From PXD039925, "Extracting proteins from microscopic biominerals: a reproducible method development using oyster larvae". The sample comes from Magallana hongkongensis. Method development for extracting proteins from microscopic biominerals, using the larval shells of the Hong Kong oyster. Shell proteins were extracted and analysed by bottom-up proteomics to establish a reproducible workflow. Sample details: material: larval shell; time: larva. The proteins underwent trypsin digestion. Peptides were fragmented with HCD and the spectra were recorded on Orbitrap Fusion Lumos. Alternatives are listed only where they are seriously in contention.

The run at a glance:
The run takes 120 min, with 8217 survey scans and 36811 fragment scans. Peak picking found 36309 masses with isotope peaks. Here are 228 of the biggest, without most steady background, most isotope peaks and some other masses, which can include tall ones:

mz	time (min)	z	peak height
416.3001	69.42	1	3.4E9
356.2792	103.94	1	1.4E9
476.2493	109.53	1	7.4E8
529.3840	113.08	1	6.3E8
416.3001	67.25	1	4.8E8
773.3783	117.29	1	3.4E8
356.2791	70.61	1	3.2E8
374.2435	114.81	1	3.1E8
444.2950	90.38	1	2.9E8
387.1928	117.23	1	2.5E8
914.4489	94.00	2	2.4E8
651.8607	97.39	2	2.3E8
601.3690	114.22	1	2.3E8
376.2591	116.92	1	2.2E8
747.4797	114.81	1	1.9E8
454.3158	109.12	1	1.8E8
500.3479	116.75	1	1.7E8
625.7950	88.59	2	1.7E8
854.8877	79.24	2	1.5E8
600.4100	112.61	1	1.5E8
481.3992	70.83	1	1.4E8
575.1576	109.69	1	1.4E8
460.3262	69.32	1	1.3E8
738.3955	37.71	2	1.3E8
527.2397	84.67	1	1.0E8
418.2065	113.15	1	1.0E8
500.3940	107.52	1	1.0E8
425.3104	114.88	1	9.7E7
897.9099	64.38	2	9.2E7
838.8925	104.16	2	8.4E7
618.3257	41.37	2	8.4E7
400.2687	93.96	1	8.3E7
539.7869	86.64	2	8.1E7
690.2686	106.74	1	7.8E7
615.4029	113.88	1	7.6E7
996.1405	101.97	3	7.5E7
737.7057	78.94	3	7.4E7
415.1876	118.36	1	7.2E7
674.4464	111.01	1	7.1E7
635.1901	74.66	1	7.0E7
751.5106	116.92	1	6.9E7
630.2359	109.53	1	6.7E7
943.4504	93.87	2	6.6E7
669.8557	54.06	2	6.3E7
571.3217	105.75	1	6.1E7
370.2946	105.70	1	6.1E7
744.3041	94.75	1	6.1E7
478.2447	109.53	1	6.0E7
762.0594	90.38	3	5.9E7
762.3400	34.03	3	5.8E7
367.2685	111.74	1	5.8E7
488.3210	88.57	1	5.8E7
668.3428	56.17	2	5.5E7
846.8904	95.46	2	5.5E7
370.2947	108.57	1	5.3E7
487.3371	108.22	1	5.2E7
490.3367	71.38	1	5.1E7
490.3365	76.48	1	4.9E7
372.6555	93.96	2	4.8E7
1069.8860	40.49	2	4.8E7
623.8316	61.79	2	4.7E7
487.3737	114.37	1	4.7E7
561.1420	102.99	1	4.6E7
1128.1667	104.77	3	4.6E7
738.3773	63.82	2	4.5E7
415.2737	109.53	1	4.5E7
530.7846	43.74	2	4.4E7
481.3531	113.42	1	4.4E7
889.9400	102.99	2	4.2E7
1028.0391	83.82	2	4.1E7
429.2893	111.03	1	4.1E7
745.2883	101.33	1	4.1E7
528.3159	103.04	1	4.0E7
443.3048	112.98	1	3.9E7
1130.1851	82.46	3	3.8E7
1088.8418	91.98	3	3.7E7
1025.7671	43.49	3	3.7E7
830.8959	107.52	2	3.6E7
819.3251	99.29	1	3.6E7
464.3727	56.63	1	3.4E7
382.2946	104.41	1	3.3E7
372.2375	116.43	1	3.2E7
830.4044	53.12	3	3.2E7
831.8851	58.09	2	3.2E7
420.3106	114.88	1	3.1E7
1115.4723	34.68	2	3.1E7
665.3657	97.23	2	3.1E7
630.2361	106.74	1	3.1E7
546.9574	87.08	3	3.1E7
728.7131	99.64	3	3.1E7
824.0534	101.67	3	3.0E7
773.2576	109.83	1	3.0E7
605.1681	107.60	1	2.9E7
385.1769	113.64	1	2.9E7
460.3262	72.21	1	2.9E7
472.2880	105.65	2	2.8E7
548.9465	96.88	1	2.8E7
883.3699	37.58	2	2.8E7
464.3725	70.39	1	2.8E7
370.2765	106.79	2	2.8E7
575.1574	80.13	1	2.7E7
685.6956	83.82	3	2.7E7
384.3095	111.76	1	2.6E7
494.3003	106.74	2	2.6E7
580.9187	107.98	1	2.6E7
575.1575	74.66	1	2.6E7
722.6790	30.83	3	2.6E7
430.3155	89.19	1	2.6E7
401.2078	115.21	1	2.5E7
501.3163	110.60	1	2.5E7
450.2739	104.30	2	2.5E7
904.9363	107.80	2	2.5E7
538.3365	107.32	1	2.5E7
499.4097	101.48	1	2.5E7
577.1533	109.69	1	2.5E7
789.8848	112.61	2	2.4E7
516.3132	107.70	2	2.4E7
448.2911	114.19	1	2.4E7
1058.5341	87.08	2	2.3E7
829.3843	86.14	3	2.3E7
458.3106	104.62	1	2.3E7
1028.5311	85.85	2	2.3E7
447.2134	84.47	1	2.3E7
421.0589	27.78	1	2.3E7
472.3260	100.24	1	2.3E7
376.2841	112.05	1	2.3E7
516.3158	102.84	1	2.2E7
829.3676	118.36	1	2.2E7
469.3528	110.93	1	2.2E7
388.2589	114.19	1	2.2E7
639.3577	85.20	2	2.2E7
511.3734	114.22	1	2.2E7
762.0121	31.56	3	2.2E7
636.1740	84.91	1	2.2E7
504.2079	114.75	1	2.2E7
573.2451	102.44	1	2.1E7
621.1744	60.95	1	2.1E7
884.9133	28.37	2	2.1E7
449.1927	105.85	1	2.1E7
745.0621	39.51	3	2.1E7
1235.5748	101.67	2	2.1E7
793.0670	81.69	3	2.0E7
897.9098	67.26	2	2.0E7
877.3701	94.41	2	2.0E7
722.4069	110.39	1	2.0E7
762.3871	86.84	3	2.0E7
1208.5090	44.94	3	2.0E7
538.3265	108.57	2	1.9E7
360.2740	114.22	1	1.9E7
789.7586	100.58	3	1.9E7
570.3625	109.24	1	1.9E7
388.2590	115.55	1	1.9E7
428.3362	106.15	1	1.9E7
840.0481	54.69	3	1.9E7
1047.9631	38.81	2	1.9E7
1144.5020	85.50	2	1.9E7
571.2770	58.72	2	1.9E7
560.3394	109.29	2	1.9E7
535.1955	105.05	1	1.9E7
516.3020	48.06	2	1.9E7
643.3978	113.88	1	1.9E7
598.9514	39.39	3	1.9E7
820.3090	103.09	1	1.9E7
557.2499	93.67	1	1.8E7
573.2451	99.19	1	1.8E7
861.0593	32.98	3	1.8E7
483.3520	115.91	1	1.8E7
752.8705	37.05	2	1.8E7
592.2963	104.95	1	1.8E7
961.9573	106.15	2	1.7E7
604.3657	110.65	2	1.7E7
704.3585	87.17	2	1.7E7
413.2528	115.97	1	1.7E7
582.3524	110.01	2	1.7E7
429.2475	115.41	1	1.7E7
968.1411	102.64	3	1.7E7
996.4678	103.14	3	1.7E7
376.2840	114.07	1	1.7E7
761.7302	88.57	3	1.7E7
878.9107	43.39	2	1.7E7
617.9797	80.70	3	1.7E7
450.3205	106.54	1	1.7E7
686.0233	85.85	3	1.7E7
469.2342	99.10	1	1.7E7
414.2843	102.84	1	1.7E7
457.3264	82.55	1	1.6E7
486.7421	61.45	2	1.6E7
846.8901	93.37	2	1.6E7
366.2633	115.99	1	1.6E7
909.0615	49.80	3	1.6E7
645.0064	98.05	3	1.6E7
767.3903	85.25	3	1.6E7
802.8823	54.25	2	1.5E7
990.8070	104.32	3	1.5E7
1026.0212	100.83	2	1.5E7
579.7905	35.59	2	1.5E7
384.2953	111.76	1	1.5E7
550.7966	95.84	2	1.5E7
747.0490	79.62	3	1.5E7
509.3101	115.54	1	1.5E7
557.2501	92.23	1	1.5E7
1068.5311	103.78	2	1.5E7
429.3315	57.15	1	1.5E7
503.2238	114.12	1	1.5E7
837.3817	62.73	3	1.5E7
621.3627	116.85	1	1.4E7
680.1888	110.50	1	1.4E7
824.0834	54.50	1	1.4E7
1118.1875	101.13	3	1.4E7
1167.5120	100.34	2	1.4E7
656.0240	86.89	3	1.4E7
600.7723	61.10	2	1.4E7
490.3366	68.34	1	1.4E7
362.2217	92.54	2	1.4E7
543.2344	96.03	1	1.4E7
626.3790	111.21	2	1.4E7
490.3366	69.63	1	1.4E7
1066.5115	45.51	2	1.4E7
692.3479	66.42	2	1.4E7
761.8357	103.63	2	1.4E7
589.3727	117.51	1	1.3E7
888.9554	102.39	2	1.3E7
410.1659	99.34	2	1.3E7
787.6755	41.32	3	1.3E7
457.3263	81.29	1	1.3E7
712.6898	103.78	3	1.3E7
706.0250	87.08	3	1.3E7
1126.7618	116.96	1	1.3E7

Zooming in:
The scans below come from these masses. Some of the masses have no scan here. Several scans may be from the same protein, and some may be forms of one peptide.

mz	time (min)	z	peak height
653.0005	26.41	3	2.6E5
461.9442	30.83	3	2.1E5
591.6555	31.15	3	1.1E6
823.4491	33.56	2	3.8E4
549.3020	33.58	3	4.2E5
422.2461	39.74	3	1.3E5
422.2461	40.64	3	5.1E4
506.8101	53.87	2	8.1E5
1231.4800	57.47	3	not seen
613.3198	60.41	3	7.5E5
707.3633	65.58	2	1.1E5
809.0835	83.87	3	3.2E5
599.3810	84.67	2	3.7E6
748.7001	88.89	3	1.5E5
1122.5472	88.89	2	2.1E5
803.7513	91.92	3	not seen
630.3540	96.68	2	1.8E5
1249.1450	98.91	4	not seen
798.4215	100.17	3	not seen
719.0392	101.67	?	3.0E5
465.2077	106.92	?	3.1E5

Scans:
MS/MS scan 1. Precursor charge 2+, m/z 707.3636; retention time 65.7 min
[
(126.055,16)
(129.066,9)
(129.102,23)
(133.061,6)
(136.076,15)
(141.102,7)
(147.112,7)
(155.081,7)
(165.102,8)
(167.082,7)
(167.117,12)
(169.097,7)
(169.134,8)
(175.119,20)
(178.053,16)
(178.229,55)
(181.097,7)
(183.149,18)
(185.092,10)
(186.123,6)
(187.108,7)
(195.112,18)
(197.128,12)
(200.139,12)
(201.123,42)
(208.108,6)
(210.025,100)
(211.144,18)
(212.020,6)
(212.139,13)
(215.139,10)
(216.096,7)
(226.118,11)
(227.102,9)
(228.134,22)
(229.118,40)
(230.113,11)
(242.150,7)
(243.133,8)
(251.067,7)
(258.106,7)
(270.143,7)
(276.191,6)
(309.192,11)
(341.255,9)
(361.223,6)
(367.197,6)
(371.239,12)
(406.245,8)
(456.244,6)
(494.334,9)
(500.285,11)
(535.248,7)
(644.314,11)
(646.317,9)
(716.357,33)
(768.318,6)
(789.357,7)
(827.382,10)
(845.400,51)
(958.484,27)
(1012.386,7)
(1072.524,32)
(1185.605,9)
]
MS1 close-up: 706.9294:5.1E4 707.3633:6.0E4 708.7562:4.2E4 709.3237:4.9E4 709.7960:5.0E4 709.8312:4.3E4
Ranking:
* DILNLESEEPVR (99%)
What each peak is:
845.40,y7
201.12,a2
229.12,b2
716.36,y6
1072.52,y9
958.48,y8
175.12,y1
371.24,y3
500.29,y4
827.38,y7-H2O
1185.61,y10
456.24,b4

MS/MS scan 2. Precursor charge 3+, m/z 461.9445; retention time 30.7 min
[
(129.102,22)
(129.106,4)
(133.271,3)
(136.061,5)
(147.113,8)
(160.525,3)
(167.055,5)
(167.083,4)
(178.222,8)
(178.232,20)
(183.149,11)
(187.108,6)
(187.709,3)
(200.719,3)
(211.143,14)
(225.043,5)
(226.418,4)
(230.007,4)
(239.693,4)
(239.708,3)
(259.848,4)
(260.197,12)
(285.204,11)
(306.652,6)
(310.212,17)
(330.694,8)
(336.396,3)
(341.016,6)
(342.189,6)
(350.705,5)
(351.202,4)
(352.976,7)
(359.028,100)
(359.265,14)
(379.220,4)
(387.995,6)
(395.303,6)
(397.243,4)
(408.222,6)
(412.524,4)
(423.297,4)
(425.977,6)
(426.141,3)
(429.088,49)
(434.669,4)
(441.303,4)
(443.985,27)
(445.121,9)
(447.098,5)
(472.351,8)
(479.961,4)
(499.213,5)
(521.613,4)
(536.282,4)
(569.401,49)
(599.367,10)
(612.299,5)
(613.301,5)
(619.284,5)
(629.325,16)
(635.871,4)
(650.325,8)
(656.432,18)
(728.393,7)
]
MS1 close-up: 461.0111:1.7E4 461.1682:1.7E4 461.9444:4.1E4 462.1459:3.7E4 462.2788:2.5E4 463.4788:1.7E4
Ranking:
* IKESGNVSPIVLK (99%)
What each peak is:
569.40,y5
129.10,y1-H2O
656.43,y6
310.21,internal-PIV
629.33,b6
359.27,y3
260.20,y2
285.20,y5²⁺
147.11,y1
472.35,y4
728.39,b7
306.65,b6-NH3²⁺
612.30,b6-NH3
397.24,internal-VSPI
635.87,y12²⁺
423.30,internal-PIVL

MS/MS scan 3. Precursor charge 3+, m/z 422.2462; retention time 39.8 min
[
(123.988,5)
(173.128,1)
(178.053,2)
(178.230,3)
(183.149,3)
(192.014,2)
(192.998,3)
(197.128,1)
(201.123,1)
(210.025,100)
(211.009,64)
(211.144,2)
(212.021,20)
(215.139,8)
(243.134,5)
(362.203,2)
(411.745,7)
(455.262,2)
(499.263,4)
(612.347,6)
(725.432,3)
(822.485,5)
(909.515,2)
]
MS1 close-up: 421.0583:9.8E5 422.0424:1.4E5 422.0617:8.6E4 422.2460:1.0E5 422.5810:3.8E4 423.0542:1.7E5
Ranking:
* IELSPIIHAGSK (99%)
What each peak is:
215.14,a2
411.75,y8²⁺
612.35,y6
822.49,y8
243.13,b2
499.26,y5
725.43,y7
362.20,y4
909.52,y9
455.26,y9²⁺

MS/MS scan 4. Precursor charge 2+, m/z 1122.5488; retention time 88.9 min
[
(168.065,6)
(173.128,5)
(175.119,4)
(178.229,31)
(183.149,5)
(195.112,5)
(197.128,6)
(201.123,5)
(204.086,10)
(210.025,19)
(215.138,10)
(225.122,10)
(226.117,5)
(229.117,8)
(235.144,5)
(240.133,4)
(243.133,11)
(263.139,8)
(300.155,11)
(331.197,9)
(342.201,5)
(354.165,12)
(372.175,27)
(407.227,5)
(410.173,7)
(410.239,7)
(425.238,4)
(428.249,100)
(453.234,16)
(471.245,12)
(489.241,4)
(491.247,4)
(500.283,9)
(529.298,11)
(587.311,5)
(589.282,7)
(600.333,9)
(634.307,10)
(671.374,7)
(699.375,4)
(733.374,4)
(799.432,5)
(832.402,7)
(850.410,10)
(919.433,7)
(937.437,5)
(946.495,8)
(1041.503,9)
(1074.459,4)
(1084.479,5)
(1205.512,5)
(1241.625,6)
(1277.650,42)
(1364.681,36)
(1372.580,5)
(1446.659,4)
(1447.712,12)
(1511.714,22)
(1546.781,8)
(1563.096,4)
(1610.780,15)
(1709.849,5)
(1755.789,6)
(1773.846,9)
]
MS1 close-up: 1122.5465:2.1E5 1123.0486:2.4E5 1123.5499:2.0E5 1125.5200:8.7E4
Ranking:
* ELEVYIMSPSFFQAATPPSK with an M+2 precursor (90%)
What each peak is:
428.25,y4
1277.65,y12
1364.68,y13
372.18,b3
453.23,b4-H2O
471.25,b4
354.17,b3-H2O
243.13,b2
529.30,y5
634.31,b5
225.12,b2-H2O
215.14,a2
600.33,y6
331.20,y3
229.12,internal-EV
946.50,y9
263.14,internal-VY
671.37,y7
410.24,y4-H2O
201.12,internal-EV-CO
799.43,y8
235.14,internal-VY-CO
342.20,internal-LEV
195.11,internal-PP

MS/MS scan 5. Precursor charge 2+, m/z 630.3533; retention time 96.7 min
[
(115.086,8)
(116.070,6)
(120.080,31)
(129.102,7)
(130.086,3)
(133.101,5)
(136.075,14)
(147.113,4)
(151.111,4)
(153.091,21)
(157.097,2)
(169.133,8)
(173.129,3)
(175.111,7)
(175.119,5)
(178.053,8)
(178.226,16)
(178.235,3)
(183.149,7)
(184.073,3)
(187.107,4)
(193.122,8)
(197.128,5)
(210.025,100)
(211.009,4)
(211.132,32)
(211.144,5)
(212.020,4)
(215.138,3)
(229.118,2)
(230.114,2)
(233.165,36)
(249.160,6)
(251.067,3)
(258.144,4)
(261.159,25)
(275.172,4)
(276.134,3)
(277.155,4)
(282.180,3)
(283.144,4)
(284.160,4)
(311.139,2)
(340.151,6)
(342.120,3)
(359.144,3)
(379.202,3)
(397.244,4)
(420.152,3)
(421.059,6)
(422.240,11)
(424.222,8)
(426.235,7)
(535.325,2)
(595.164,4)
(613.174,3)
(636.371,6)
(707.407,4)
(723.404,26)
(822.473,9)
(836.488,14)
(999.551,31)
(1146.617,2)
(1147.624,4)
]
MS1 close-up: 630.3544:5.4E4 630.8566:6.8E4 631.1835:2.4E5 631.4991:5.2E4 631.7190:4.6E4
Ranking:
* LFYLSTIFQK (99%)
What each peak is:
233.17,a2
120.08,immonium F
999.55,y8
723.40,y6
261.16,b2
836.49,y7
136.08,immonium Y
422.24,y3
424.22,b3
129.10,y1-H2O
636.37,y5
258.14,y2-NH3
275.17,y2
147.11,y1
130.09,y1-NH3
1146.62,y9
535.33,y4

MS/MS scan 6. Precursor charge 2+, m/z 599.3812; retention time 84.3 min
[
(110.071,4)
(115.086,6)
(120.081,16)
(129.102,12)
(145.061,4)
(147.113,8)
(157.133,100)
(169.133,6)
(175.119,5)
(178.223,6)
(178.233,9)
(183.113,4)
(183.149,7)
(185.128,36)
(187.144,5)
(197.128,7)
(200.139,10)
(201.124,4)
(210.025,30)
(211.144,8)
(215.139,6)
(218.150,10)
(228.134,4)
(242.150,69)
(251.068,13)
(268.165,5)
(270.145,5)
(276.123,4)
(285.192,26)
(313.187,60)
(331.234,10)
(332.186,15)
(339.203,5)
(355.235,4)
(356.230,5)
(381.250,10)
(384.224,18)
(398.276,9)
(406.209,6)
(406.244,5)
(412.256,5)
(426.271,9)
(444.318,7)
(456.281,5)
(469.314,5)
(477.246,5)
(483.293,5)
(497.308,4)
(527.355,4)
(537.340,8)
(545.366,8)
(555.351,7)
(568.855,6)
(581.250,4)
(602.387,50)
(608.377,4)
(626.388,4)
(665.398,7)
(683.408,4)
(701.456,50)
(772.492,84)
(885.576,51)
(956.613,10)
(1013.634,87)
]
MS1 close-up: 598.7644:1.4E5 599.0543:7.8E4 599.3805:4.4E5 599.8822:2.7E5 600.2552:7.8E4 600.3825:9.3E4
Ranking:
* AIGALAVGTLLAK (99%)
What each peak is:
157.13,a2
1013.63,y11
772.49,y8
242.15,b3
313.19,b4
885.58,y9
701.46,y7
602.39,y6
185.13,b2
285.19,a4
129.10,y1-H2O
331.23,y3
218.15,y2
200.14,y2-H2O
956.61,y10
398.28,a5
426.27,b5
147.11,y1
545.37,y5
197.13,internal-TL-H2O
444.32,y4
555.35,y12-NH3²⁺
215.14,internal-TL
187.14,internal-TL-CO
469.31,a6
201.12,y2-NH3
228.13,internal-AVG
355.24,internal-IGAL
497.31,b6
527.36,y5-H2O

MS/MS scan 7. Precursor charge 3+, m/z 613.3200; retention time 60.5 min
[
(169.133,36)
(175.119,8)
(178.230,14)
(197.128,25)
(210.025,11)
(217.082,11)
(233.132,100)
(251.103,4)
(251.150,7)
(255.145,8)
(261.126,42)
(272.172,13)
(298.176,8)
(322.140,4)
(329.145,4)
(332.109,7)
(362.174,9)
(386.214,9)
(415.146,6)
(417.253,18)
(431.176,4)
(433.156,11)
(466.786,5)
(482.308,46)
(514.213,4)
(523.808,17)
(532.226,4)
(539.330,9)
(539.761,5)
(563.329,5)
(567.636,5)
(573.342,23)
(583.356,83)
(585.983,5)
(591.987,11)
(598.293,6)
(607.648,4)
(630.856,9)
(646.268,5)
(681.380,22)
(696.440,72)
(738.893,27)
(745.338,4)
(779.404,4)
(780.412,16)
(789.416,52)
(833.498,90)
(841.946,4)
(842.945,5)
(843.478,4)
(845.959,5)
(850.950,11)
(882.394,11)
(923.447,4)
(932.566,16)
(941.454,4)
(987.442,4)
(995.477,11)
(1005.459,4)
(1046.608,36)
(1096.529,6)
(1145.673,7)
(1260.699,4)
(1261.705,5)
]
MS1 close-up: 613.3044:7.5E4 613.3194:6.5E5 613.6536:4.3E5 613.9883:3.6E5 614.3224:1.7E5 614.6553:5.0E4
Ranking: unassigned

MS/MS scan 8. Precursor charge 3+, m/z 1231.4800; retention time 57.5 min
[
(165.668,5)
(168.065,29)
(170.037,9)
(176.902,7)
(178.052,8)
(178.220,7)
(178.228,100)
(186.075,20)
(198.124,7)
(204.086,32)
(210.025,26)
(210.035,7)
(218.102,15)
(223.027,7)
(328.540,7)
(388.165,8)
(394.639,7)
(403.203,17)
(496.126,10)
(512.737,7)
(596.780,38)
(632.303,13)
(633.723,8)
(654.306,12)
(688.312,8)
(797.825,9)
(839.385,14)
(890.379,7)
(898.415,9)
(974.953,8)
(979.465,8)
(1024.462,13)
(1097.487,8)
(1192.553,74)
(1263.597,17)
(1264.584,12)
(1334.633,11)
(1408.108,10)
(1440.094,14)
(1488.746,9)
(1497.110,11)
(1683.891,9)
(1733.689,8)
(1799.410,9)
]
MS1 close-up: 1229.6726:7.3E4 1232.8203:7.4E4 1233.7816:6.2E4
Ranking: unknown

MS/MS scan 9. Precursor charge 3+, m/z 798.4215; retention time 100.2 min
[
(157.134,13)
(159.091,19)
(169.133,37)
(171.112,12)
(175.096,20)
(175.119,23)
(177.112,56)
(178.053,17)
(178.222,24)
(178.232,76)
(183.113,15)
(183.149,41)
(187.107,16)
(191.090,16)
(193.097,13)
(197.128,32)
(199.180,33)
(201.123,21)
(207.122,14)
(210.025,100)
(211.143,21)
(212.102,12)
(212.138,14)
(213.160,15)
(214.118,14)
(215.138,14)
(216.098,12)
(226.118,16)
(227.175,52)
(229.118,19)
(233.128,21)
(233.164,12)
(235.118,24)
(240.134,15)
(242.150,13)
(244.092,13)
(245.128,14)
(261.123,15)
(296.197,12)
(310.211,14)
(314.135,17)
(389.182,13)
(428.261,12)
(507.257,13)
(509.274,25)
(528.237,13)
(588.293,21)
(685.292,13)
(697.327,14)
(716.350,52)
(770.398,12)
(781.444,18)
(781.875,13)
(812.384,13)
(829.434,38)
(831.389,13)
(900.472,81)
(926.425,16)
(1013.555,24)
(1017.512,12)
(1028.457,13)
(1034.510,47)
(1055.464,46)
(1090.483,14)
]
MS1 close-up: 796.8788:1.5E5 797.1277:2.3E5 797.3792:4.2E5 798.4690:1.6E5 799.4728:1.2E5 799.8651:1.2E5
Ranking:
* LLVPPIGMGMQNEIAIQC[Carbamidomethyl]GPVR (90%)
What each peak is:
900.47,y8
716.35,y6
227.18,b2
1034.51,y19²⁺
829.43,y7
199.18,a2
1013.56,y9
175.12,y1
588.29,y5
310.21,internal-LVP
428.26,y4

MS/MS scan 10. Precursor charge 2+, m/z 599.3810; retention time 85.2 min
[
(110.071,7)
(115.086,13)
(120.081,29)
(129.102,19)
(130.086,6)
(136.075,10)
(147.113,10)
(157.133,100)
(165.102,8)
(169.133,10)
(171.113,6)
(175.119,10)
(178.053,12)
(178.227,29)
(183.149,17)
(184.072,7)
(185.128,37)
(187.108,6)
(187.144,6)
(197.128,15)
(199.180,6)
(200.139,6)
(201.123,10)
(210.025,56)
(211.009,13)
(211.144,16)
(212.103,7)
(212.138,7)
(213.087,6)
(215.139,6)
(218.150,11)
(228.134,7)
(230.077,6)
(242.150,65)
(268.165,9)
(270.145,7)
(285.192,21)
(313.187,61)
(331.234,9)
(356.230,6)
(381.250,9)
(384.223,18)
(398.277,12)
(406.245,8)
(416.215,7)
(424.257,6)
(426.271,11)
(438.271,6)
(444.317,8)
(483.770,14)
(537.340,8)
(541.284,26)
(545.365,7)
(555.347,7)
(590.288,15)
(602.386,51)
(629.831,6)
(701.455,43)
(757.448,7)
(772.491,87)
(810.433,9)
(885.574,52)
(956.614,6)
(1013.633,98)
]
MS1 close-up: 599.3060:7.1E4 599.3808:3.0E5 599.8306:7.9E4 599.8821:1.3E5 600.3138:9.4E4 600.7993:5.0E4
The same precursor as scan 6. Recurring here: that scan's y4, y5, y6, y7, y8, y9, y10 and y11.
Ranking:
* AIGALAVGTLLAK (99%)
What each peak is:
157.13,a2
1013.63,y11
772.49,y8
242.15,b3
313.19,b4
885.57,y9
602.39,y6
701.46,y7
185.13,b2
285.19,a4
129.10,y1-H2O
197.13,internal-TL-H2O
398.28,a5
426.27,b5
218.15,y2
201.12,y2-NH3
147.11,y1
331.23,y3
444.32,y4
228.13,internal-AVG
545.37,y5
555.35,y12-NH3²⁺
130.09,y1-NH3
215.14,internal-TL
200.14,y2-H2O
171.11,internal-IG
187.14,internal-TL-CO
956.61,y10

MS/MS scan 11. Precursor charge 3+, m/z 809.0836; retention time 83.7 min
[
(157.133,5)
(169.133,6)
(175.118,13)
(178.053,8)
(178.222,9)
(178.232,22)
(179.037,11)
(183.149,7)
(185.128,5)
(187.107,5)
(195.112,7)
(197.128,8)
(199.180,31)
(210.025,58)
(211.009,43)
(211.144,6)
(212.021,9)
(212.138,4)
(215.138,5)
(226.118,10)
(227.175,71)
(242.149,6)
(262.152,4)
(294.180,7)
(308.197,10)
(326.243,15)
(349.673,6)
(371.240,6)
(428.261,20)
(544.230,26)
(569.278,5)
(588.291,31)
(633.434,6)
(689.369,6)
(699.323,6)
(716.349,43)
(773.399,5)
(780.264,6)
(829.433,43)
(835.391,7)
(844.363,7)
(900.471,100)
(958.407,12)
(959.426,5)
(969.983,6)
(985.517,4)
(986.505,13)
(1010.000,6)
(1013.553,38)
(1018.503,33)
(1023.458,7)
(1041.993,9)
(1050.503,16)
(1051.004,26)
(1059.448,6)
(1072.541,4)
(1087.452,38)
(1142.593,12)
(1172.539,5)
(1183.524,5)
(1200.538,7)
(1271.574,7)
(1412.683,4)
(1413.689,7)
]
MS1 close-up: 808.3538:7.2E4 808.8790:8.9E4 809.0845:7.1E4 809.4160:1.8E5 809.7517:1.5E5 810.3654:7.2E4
Compared with scan 9, the neutral mass is about 31.99 Da heavier. The peaks in common include scan 9's b2, y1, y4, y5, y6, y7, y8 and y9. Moved by the same mass, divided by the ion's charge: that scan's y19²⁺ to 1050.50.
Ranking:
* LLVPPIGM[Oxidation]GM[Oxidation]QNEIAIQC[Carbamidomethyl]GPVR (99%)
What each peak is:
900.47,y8
227.18,b2
716.35,y6
829.43,y7
1013.55,y9
1018.50,y19-CH4SO²⁺
588.29,y5
199.18,a2
1051.00,y19²⁺ isotope
428.26,y4
1050.50,y19²⁺
326.24,b3
175.12,y1
1142.59,y10
308.20,internal-PPI
1041.99,y19-NH3²⁺
197.13,internal-VP
1413.69,b13 isotope
183.15,internal-PI-CO
294.18,internal-VPP
195.11,internal-PP
699.32,y6-NH3
169.13,internal-VP-CO
211.14,internal-PI
633.43,b6
242.15,internal-IQ
371.24,y3
157.13,internal-IA-CO
569.28,internal-PPIGM[Oxidation]G
185.13,internal-IA
1412.68,b13

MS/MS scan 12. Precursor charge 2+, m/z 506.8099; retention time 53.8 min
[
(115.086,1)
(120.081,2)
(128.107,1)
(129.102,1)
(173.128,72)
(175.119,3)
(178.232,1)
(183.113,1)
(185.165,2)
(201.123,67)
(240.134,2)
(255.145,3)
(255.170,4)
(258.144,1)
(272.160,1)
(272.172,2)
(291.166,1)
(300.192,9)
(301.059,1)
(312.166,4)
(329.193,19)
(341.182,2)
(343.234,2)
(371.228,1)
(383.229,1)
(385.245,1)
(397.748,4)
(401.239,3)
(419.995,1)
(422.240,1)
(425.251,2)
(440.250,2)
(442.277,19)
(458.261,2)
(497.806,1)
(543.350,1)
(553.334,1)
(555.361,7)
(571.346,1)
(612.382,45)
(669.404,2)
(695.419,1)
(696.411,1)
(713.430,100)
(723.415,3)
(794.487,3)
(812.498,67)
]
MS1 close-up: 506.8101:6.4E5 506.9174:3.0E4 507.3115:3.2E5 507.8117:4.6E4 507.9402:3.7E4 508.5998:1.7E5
Ranking:
* SLVTGILGPR (99%)
What each peak is:
713.43,y7
173.13,a2
201.12,b2
812.50,y8
612.38,y6
329.19,y3
442.28,y4
300.19,b3
555.36,y5
397.75,y8-H2O²⁺
312.17,y3-NH3
794.49,y8-H2O
401.24,b4
175.12,y1
255.15,y2-NH3
440.25,b5-H2O
425.25,y4-NH3
272.17,y2
458.26,b5
240.13,internal-VTG-H2O
383.23,b4-H2O
497.81,p-H2O²⁺
695.42,y7-H2O
272.16,internal-TGI
183.11,b2-H2O
371.23,internal-LVTG
385.25,internal-TGIL
258.14,internal-VTG
543.35,a6
553.33,b6-H2O
571.35,b6

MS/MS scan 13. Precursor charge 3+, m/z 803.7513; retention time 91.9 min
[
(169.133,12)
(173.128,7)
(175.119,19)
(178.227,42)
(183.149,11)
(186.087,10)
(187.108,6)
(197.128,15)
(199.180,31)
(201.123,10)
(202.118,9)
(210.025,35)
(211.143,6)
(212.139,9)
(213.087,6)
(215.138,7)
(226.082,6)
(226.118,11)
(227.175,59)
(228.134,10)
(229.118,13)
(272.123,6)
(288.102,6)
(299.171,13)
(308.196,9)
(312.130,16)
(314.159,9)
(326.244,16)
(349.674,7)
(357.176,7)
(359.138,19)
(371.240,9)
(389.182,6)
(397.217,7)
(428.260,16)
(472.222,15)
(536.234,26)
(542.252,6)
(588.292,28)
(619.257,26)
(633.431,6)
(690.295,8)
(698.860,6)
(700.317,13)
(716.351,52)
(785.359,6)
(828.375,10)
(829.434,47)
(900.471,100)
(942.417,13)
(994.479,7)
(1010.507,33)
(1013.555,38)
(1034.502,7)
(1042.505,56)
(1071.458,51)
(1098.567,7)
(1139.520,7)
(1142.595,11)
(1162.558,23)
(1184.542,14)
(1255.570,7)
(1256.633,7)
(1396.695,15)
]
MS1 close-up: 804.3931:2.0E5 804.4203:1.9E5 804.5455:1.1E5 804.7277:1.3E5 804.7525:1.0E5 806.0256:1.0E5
Compared with scan 11, the neutral mass is about 16.00 Da lighter. The peaks in common include that scan's y3, y4, y5, y6, y7, y8, y9 and y10. Moved by the same mass, divided by the ion's charge: scan 11's b13 to 1396.70, y19²⁺ to 1042.51.
Ranking:
* LLVPPIGMGM[Oxidation]QNEIAIQC[Carbamidomethyl]GPVR (60%)
* LLVPPIGM[Oxidation]GMQNEIAIQC[Carbamidomethyl]GPVR (40%)
What each peak is (top candidate):
900.47,y8
227.18,b2
1042.51,y19²⁺
716.35,y6
829.43,y7
1013.56,y9
1010.51,y19-CH4SO²⁺
199.18,a2
588.29,y5
175.12,y1
326.24,b3
428.26,y4
1396.70,b13
197.13,internal-VP
169.13,internal-VP-CO
183.15,internal-PI-CO
1142.60,y10
308.20,internal-PPI
371.24,y3
1256.63,y11
357.18,internal-NEI
211.14,internal-PI
633.43,b6

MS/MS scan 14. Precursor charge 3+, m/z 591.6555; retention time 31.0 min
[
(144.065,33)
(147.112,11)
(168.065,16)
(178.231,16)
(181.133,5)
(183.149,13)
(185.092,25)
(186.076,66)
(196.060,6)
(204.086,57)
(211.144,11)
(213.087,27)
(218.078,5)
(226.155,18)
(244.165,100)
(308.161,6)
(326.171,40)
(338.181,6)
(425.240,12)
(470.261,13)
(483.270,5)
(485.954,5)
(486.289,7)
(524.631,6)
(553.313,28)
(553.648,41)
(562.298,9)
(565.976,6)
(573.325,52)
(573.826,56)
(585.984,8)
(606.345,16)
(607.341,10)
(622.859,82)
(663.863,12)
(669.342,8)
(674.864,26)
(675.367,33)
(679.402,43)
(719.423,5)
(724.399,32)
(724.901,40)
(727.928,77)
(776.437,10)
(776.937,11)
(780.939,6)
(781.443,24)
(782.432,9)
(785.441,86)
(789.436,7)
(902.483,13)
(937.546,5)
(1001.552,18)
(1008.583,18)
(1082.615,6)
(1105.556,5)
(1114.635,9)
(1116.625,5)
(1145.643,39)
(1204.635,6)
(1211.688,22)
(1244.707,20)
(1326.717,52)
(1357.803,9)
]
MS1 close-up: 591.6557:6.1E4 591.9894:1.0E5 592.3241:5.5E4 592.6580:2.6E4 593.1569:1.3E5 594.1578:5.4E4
Ranking:
* [Gln->pyro-Glu]-QTIVPAKKDPVTSSYR (60%)
* another sequence or form (40%)
What each peak is:
326.17,b3
724.90,y13²⁺ isotope
724.40,y13²⁺
213.09,b2
185.09,a2
425.24,b4
585.98,p-NH3³⁺
780.94,y14²⁺
338.18,y2
196.06,b2-NH3
308.16,b3-H2O
483.27,y13³⁺

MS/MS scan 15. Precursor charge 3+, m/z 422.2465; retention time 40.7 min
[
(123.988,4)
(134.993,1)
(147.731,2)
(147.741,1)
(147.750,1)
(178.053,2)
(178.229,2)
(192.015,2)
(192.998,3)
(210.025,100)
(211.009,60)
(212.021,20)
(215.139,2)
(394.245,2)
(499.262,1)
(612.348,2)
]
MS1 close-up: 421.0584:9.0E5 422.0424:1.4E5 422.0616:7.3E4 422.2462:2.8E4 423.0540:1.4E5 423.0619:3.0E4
Ranking:
* IELSPIIHAGSK (60%)
* another sequence or form (40%)
What each peak is:
215.14,a2
612.35,y6
499.26,y5

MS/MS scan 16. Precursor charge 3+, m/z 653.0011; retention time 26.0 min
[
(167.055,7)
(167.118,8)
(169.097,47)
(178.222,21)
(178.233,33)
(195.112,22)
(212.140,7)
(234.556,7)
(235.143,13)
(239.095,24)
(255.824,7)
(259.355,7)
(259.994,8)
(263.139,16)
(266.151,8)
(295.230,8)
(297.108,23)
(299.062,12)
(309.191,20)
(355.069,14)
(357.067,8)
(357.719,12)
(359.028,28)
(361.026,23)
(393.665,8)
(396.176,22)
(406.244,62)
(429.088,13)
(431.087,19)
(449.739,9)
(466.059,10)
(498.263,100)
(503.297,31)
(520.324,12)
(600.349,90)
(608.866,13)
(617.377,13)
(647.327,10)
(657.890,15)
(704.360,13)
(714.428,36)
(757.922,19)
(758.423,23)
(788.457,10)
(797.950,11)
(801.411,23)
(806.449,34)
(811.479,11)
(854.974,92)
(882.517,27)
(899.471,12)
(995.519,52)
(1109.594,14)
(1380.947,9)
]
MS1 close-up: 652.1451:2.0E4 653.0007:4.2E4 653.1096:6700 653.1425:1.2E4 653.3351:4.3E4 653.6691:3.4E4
Ranking: unassigned

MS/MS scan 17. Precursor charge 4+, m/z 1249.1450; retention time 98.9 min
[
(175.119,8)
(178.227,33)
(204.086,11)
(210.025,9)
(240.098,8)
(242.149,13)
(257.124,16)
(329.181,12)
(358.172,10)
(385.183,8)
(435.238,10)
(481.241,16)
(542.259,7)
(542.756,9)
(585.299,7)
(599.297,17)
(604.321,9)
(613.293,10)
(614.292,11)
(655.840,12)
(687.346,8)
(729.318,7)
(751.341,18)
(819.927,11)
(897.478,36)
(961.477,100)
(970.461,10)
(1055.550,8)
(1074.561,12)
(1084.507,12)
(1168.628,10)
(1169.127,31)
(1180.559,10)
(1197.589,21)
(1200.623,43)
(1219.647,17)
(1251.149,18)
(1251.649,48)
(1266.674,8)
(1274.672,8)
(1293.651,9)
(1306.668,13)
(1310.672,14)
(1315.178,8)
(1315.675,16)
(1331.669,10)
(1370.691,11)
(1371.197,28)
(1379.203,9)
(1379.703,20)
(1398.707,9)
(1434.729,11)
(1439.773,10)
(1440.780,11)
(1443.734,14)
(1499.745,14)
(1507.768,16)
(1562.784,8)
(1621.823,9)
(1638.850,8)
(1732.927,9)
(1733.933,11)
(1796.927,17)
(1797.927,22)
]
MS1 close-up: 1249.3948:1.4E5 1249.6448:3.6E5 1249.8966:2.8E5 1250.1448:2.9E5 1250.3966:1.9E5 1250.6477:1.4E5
Ranking: unassigned

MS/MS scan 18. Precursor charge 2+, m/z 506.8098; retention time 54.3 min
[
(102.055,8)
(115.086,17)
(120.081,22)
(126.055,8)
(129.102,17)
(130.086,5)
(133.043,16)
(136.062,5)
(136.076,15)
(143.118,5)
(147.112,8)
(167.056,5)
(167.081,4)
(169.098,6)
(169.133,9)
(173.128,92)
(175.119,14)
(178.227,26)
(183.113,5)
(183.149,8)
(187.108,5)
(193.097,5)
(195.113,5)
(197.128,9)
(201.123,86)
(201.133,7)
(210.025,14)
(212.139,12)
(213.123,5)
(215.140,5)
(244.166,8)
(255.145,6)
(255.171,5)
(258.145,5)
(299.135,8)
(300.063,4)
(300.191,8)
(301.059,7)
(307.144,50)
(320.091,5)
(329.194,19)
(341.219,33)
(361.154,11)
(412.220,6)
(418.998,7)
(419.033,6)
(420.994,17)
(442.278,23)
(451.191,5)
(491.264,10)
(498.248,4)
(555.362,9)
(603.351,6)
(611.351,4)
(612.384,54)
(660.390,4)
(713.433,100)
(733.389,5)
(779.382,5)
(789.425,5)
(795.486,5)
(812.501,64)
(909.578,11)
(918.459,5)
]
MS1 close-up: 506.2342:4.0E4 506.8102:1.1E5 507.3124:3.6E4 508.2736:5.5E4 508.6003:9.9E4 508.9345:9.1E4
The same precursor as scan 12 and at about the same time. Shared peaks include that scan's b3, y1, y3, y4, y5, y6, y7 and y8.
Ranking:
* SLVTGILGPR (99%)
What each peak is:
713.43,y7
173.13,a2
201.12,b2
812.50,y8
612.38,y6
341.22,internal-GILG
442.28,y4
329.19,y3
175.12,y1
555.36,y5
300.19,b3
255.15,y2-NH3
258.15,internal-VTG
183.11,b2-H2O

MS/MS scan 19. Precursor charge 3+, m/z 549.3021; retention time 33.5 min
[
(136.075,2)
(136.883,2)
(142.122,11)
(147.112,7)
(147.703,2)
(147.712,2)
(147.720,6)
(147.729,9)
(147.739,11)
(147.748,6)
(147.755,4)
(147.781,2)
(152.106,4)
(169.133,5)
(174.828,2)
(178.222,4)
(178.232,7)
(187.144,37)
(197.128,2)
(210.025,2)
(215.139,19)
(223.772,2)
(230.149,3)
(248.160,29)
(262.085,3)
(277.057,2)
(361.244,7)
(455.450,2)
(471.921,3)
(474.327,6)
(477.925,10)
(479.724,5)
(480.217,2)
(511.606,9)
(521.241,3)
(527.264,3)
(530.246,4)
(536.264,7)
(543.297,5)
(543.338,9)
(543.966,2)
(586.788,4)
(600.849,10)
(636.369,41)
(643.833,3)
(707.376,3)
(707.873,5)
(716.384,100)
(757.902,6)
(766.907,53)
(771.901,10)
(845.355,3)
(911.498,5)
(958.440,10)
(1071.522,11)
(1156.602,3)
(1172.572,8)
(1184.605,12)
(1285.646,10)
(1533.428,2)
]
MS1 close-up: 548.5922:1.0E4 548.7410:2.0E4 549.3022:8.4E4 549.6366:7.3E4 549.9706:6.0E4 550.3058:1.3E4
Ranking:
* LTC[Carbamidomethyl]ADRPGSTILITK (99%)
What each peak is:
716.38,y13²⁺
766.91,y14²⁺
636.37,y12²⁺
187.14,a2
248.16,y2
215.14,b2
1285.65,b12
600.85,y11²⁺
477.93,y13³⁺
958.44,b9
511.61,y14³⁺
543.34,y10²⁺
1172.57,b11
147.11,y1
361.24,y3
474.33,y4
757.90,y14-H2O²⁺
479.72,b9²⁺
707.87,y13-NH3²⁺
543.30,p-H2O³⁺
586.79,b11²⁺
530.25,b10²⁺
707.38,y13-H2O²⁺
521.24,b10-H2O²⁺
230.15,y2-H2O
262.09,internal-TC[Carbamidomethyl]
197.13,b2-H2O

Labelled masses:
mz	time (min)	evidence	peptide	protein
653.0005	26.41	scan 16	unlabelled	-
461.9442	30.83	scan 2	IKESGNVSPIVLK	Uncharacterized protein (K1Q488)
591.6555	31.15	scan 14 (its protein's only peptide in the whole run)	[Gln->pyro-Glu]-QTIVPAKKDPVTSSYR (uncertain)	Acetylcholine receptor subunit alpha (K1PLM7), if the peptide is right (rests on one peptide)
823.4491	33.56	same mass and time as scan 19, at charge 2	LTC[Carbamidomethyl]ADRPGSTILITK	SUEL-type lectin domain-containing protein (K1PP66)
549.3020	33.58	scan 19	LTC[Carbamidomethyl]ADRPGSTILITK	SUEL-type lectin domain-containing protein (K1PP66)
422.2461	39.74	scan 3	IELSPIIHAGSK	Uncharacterized protein (K1Q488)
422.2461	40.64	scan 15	IELSPIIHAGSK (uncertain)	Uncharacterized protein (K1Q488), if the peptide is right
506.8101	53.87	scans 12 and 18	SLVTGILGPR	Uncharacterized protein (K1Q488)
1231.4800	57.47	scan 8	unlabelled	-
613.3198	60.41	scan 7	unlabelled	-
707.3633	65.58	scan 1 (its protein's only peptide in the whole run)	DILNLESEEPVR	Lysosomal Pro-X carboxypeptidase (K1P2Z2) (rests on one peptide)
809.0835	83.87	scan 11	LLVPPIGM[Oxidation]GM[Oxidation]QNEIAIQC[Carbamidomethyl]GPVR	SUEL-type lectin domain-containing protein (K1PP66)
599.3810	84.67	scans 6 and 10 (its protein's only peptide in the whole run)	AIGALAVGTLLAK	Uncharacterized protein (K1PGK5) (rests on one peptide)
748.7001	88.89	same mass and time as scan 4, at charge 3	ELEVYIMSPSFFQAATPPSK with an M+2 precursor	SUEL-type lectin domain-containing protein (K1PP66)
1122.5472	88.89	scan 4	ELEVYIMSPSFFQAATPPSK with an M+2 precursor	SUEL-type lectin domain-containing protein (K1PP66)
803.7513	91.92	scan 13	LLVPPIGMGM[Oxidation]QNEIAIQC[Carbamidomethyl]GPVR (site uncertain)	SUEL-type lectin domain-containing protein (K1PP66)
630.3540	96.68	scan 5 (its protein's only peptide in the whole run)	LFYLSTIFQK	Zinc transporter ZIP10 (K1R1F5) (rests on one peptide)
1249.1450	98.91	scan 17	unlabelled	-
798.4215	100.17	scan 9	LLVPPIGMGMQNEIAIQC[Carbamidomethyl]GPVR	SUEL-type lectin domain-containing protein (K1PP66)
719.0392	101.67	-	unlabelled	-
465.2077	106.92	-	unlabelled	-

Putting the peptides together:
- Scans 2, 3, 12 and 18: 3 peptides of Uncharacterized protein (CGI_10009021, K1Q488, Magallana gigas). These scans cover residues 411-432 and 442-454 of its 498 residues. Scan 15 may belong here too.
- Scans 4, 9, 11, 13 and 19: 3 peptides of SUEL-type lectin domain-containing protein (CGI_10005733, K1PP66, Magallana gigas). These scans cover residues 163-177, 259-278 and 368-389 of its 711 residues.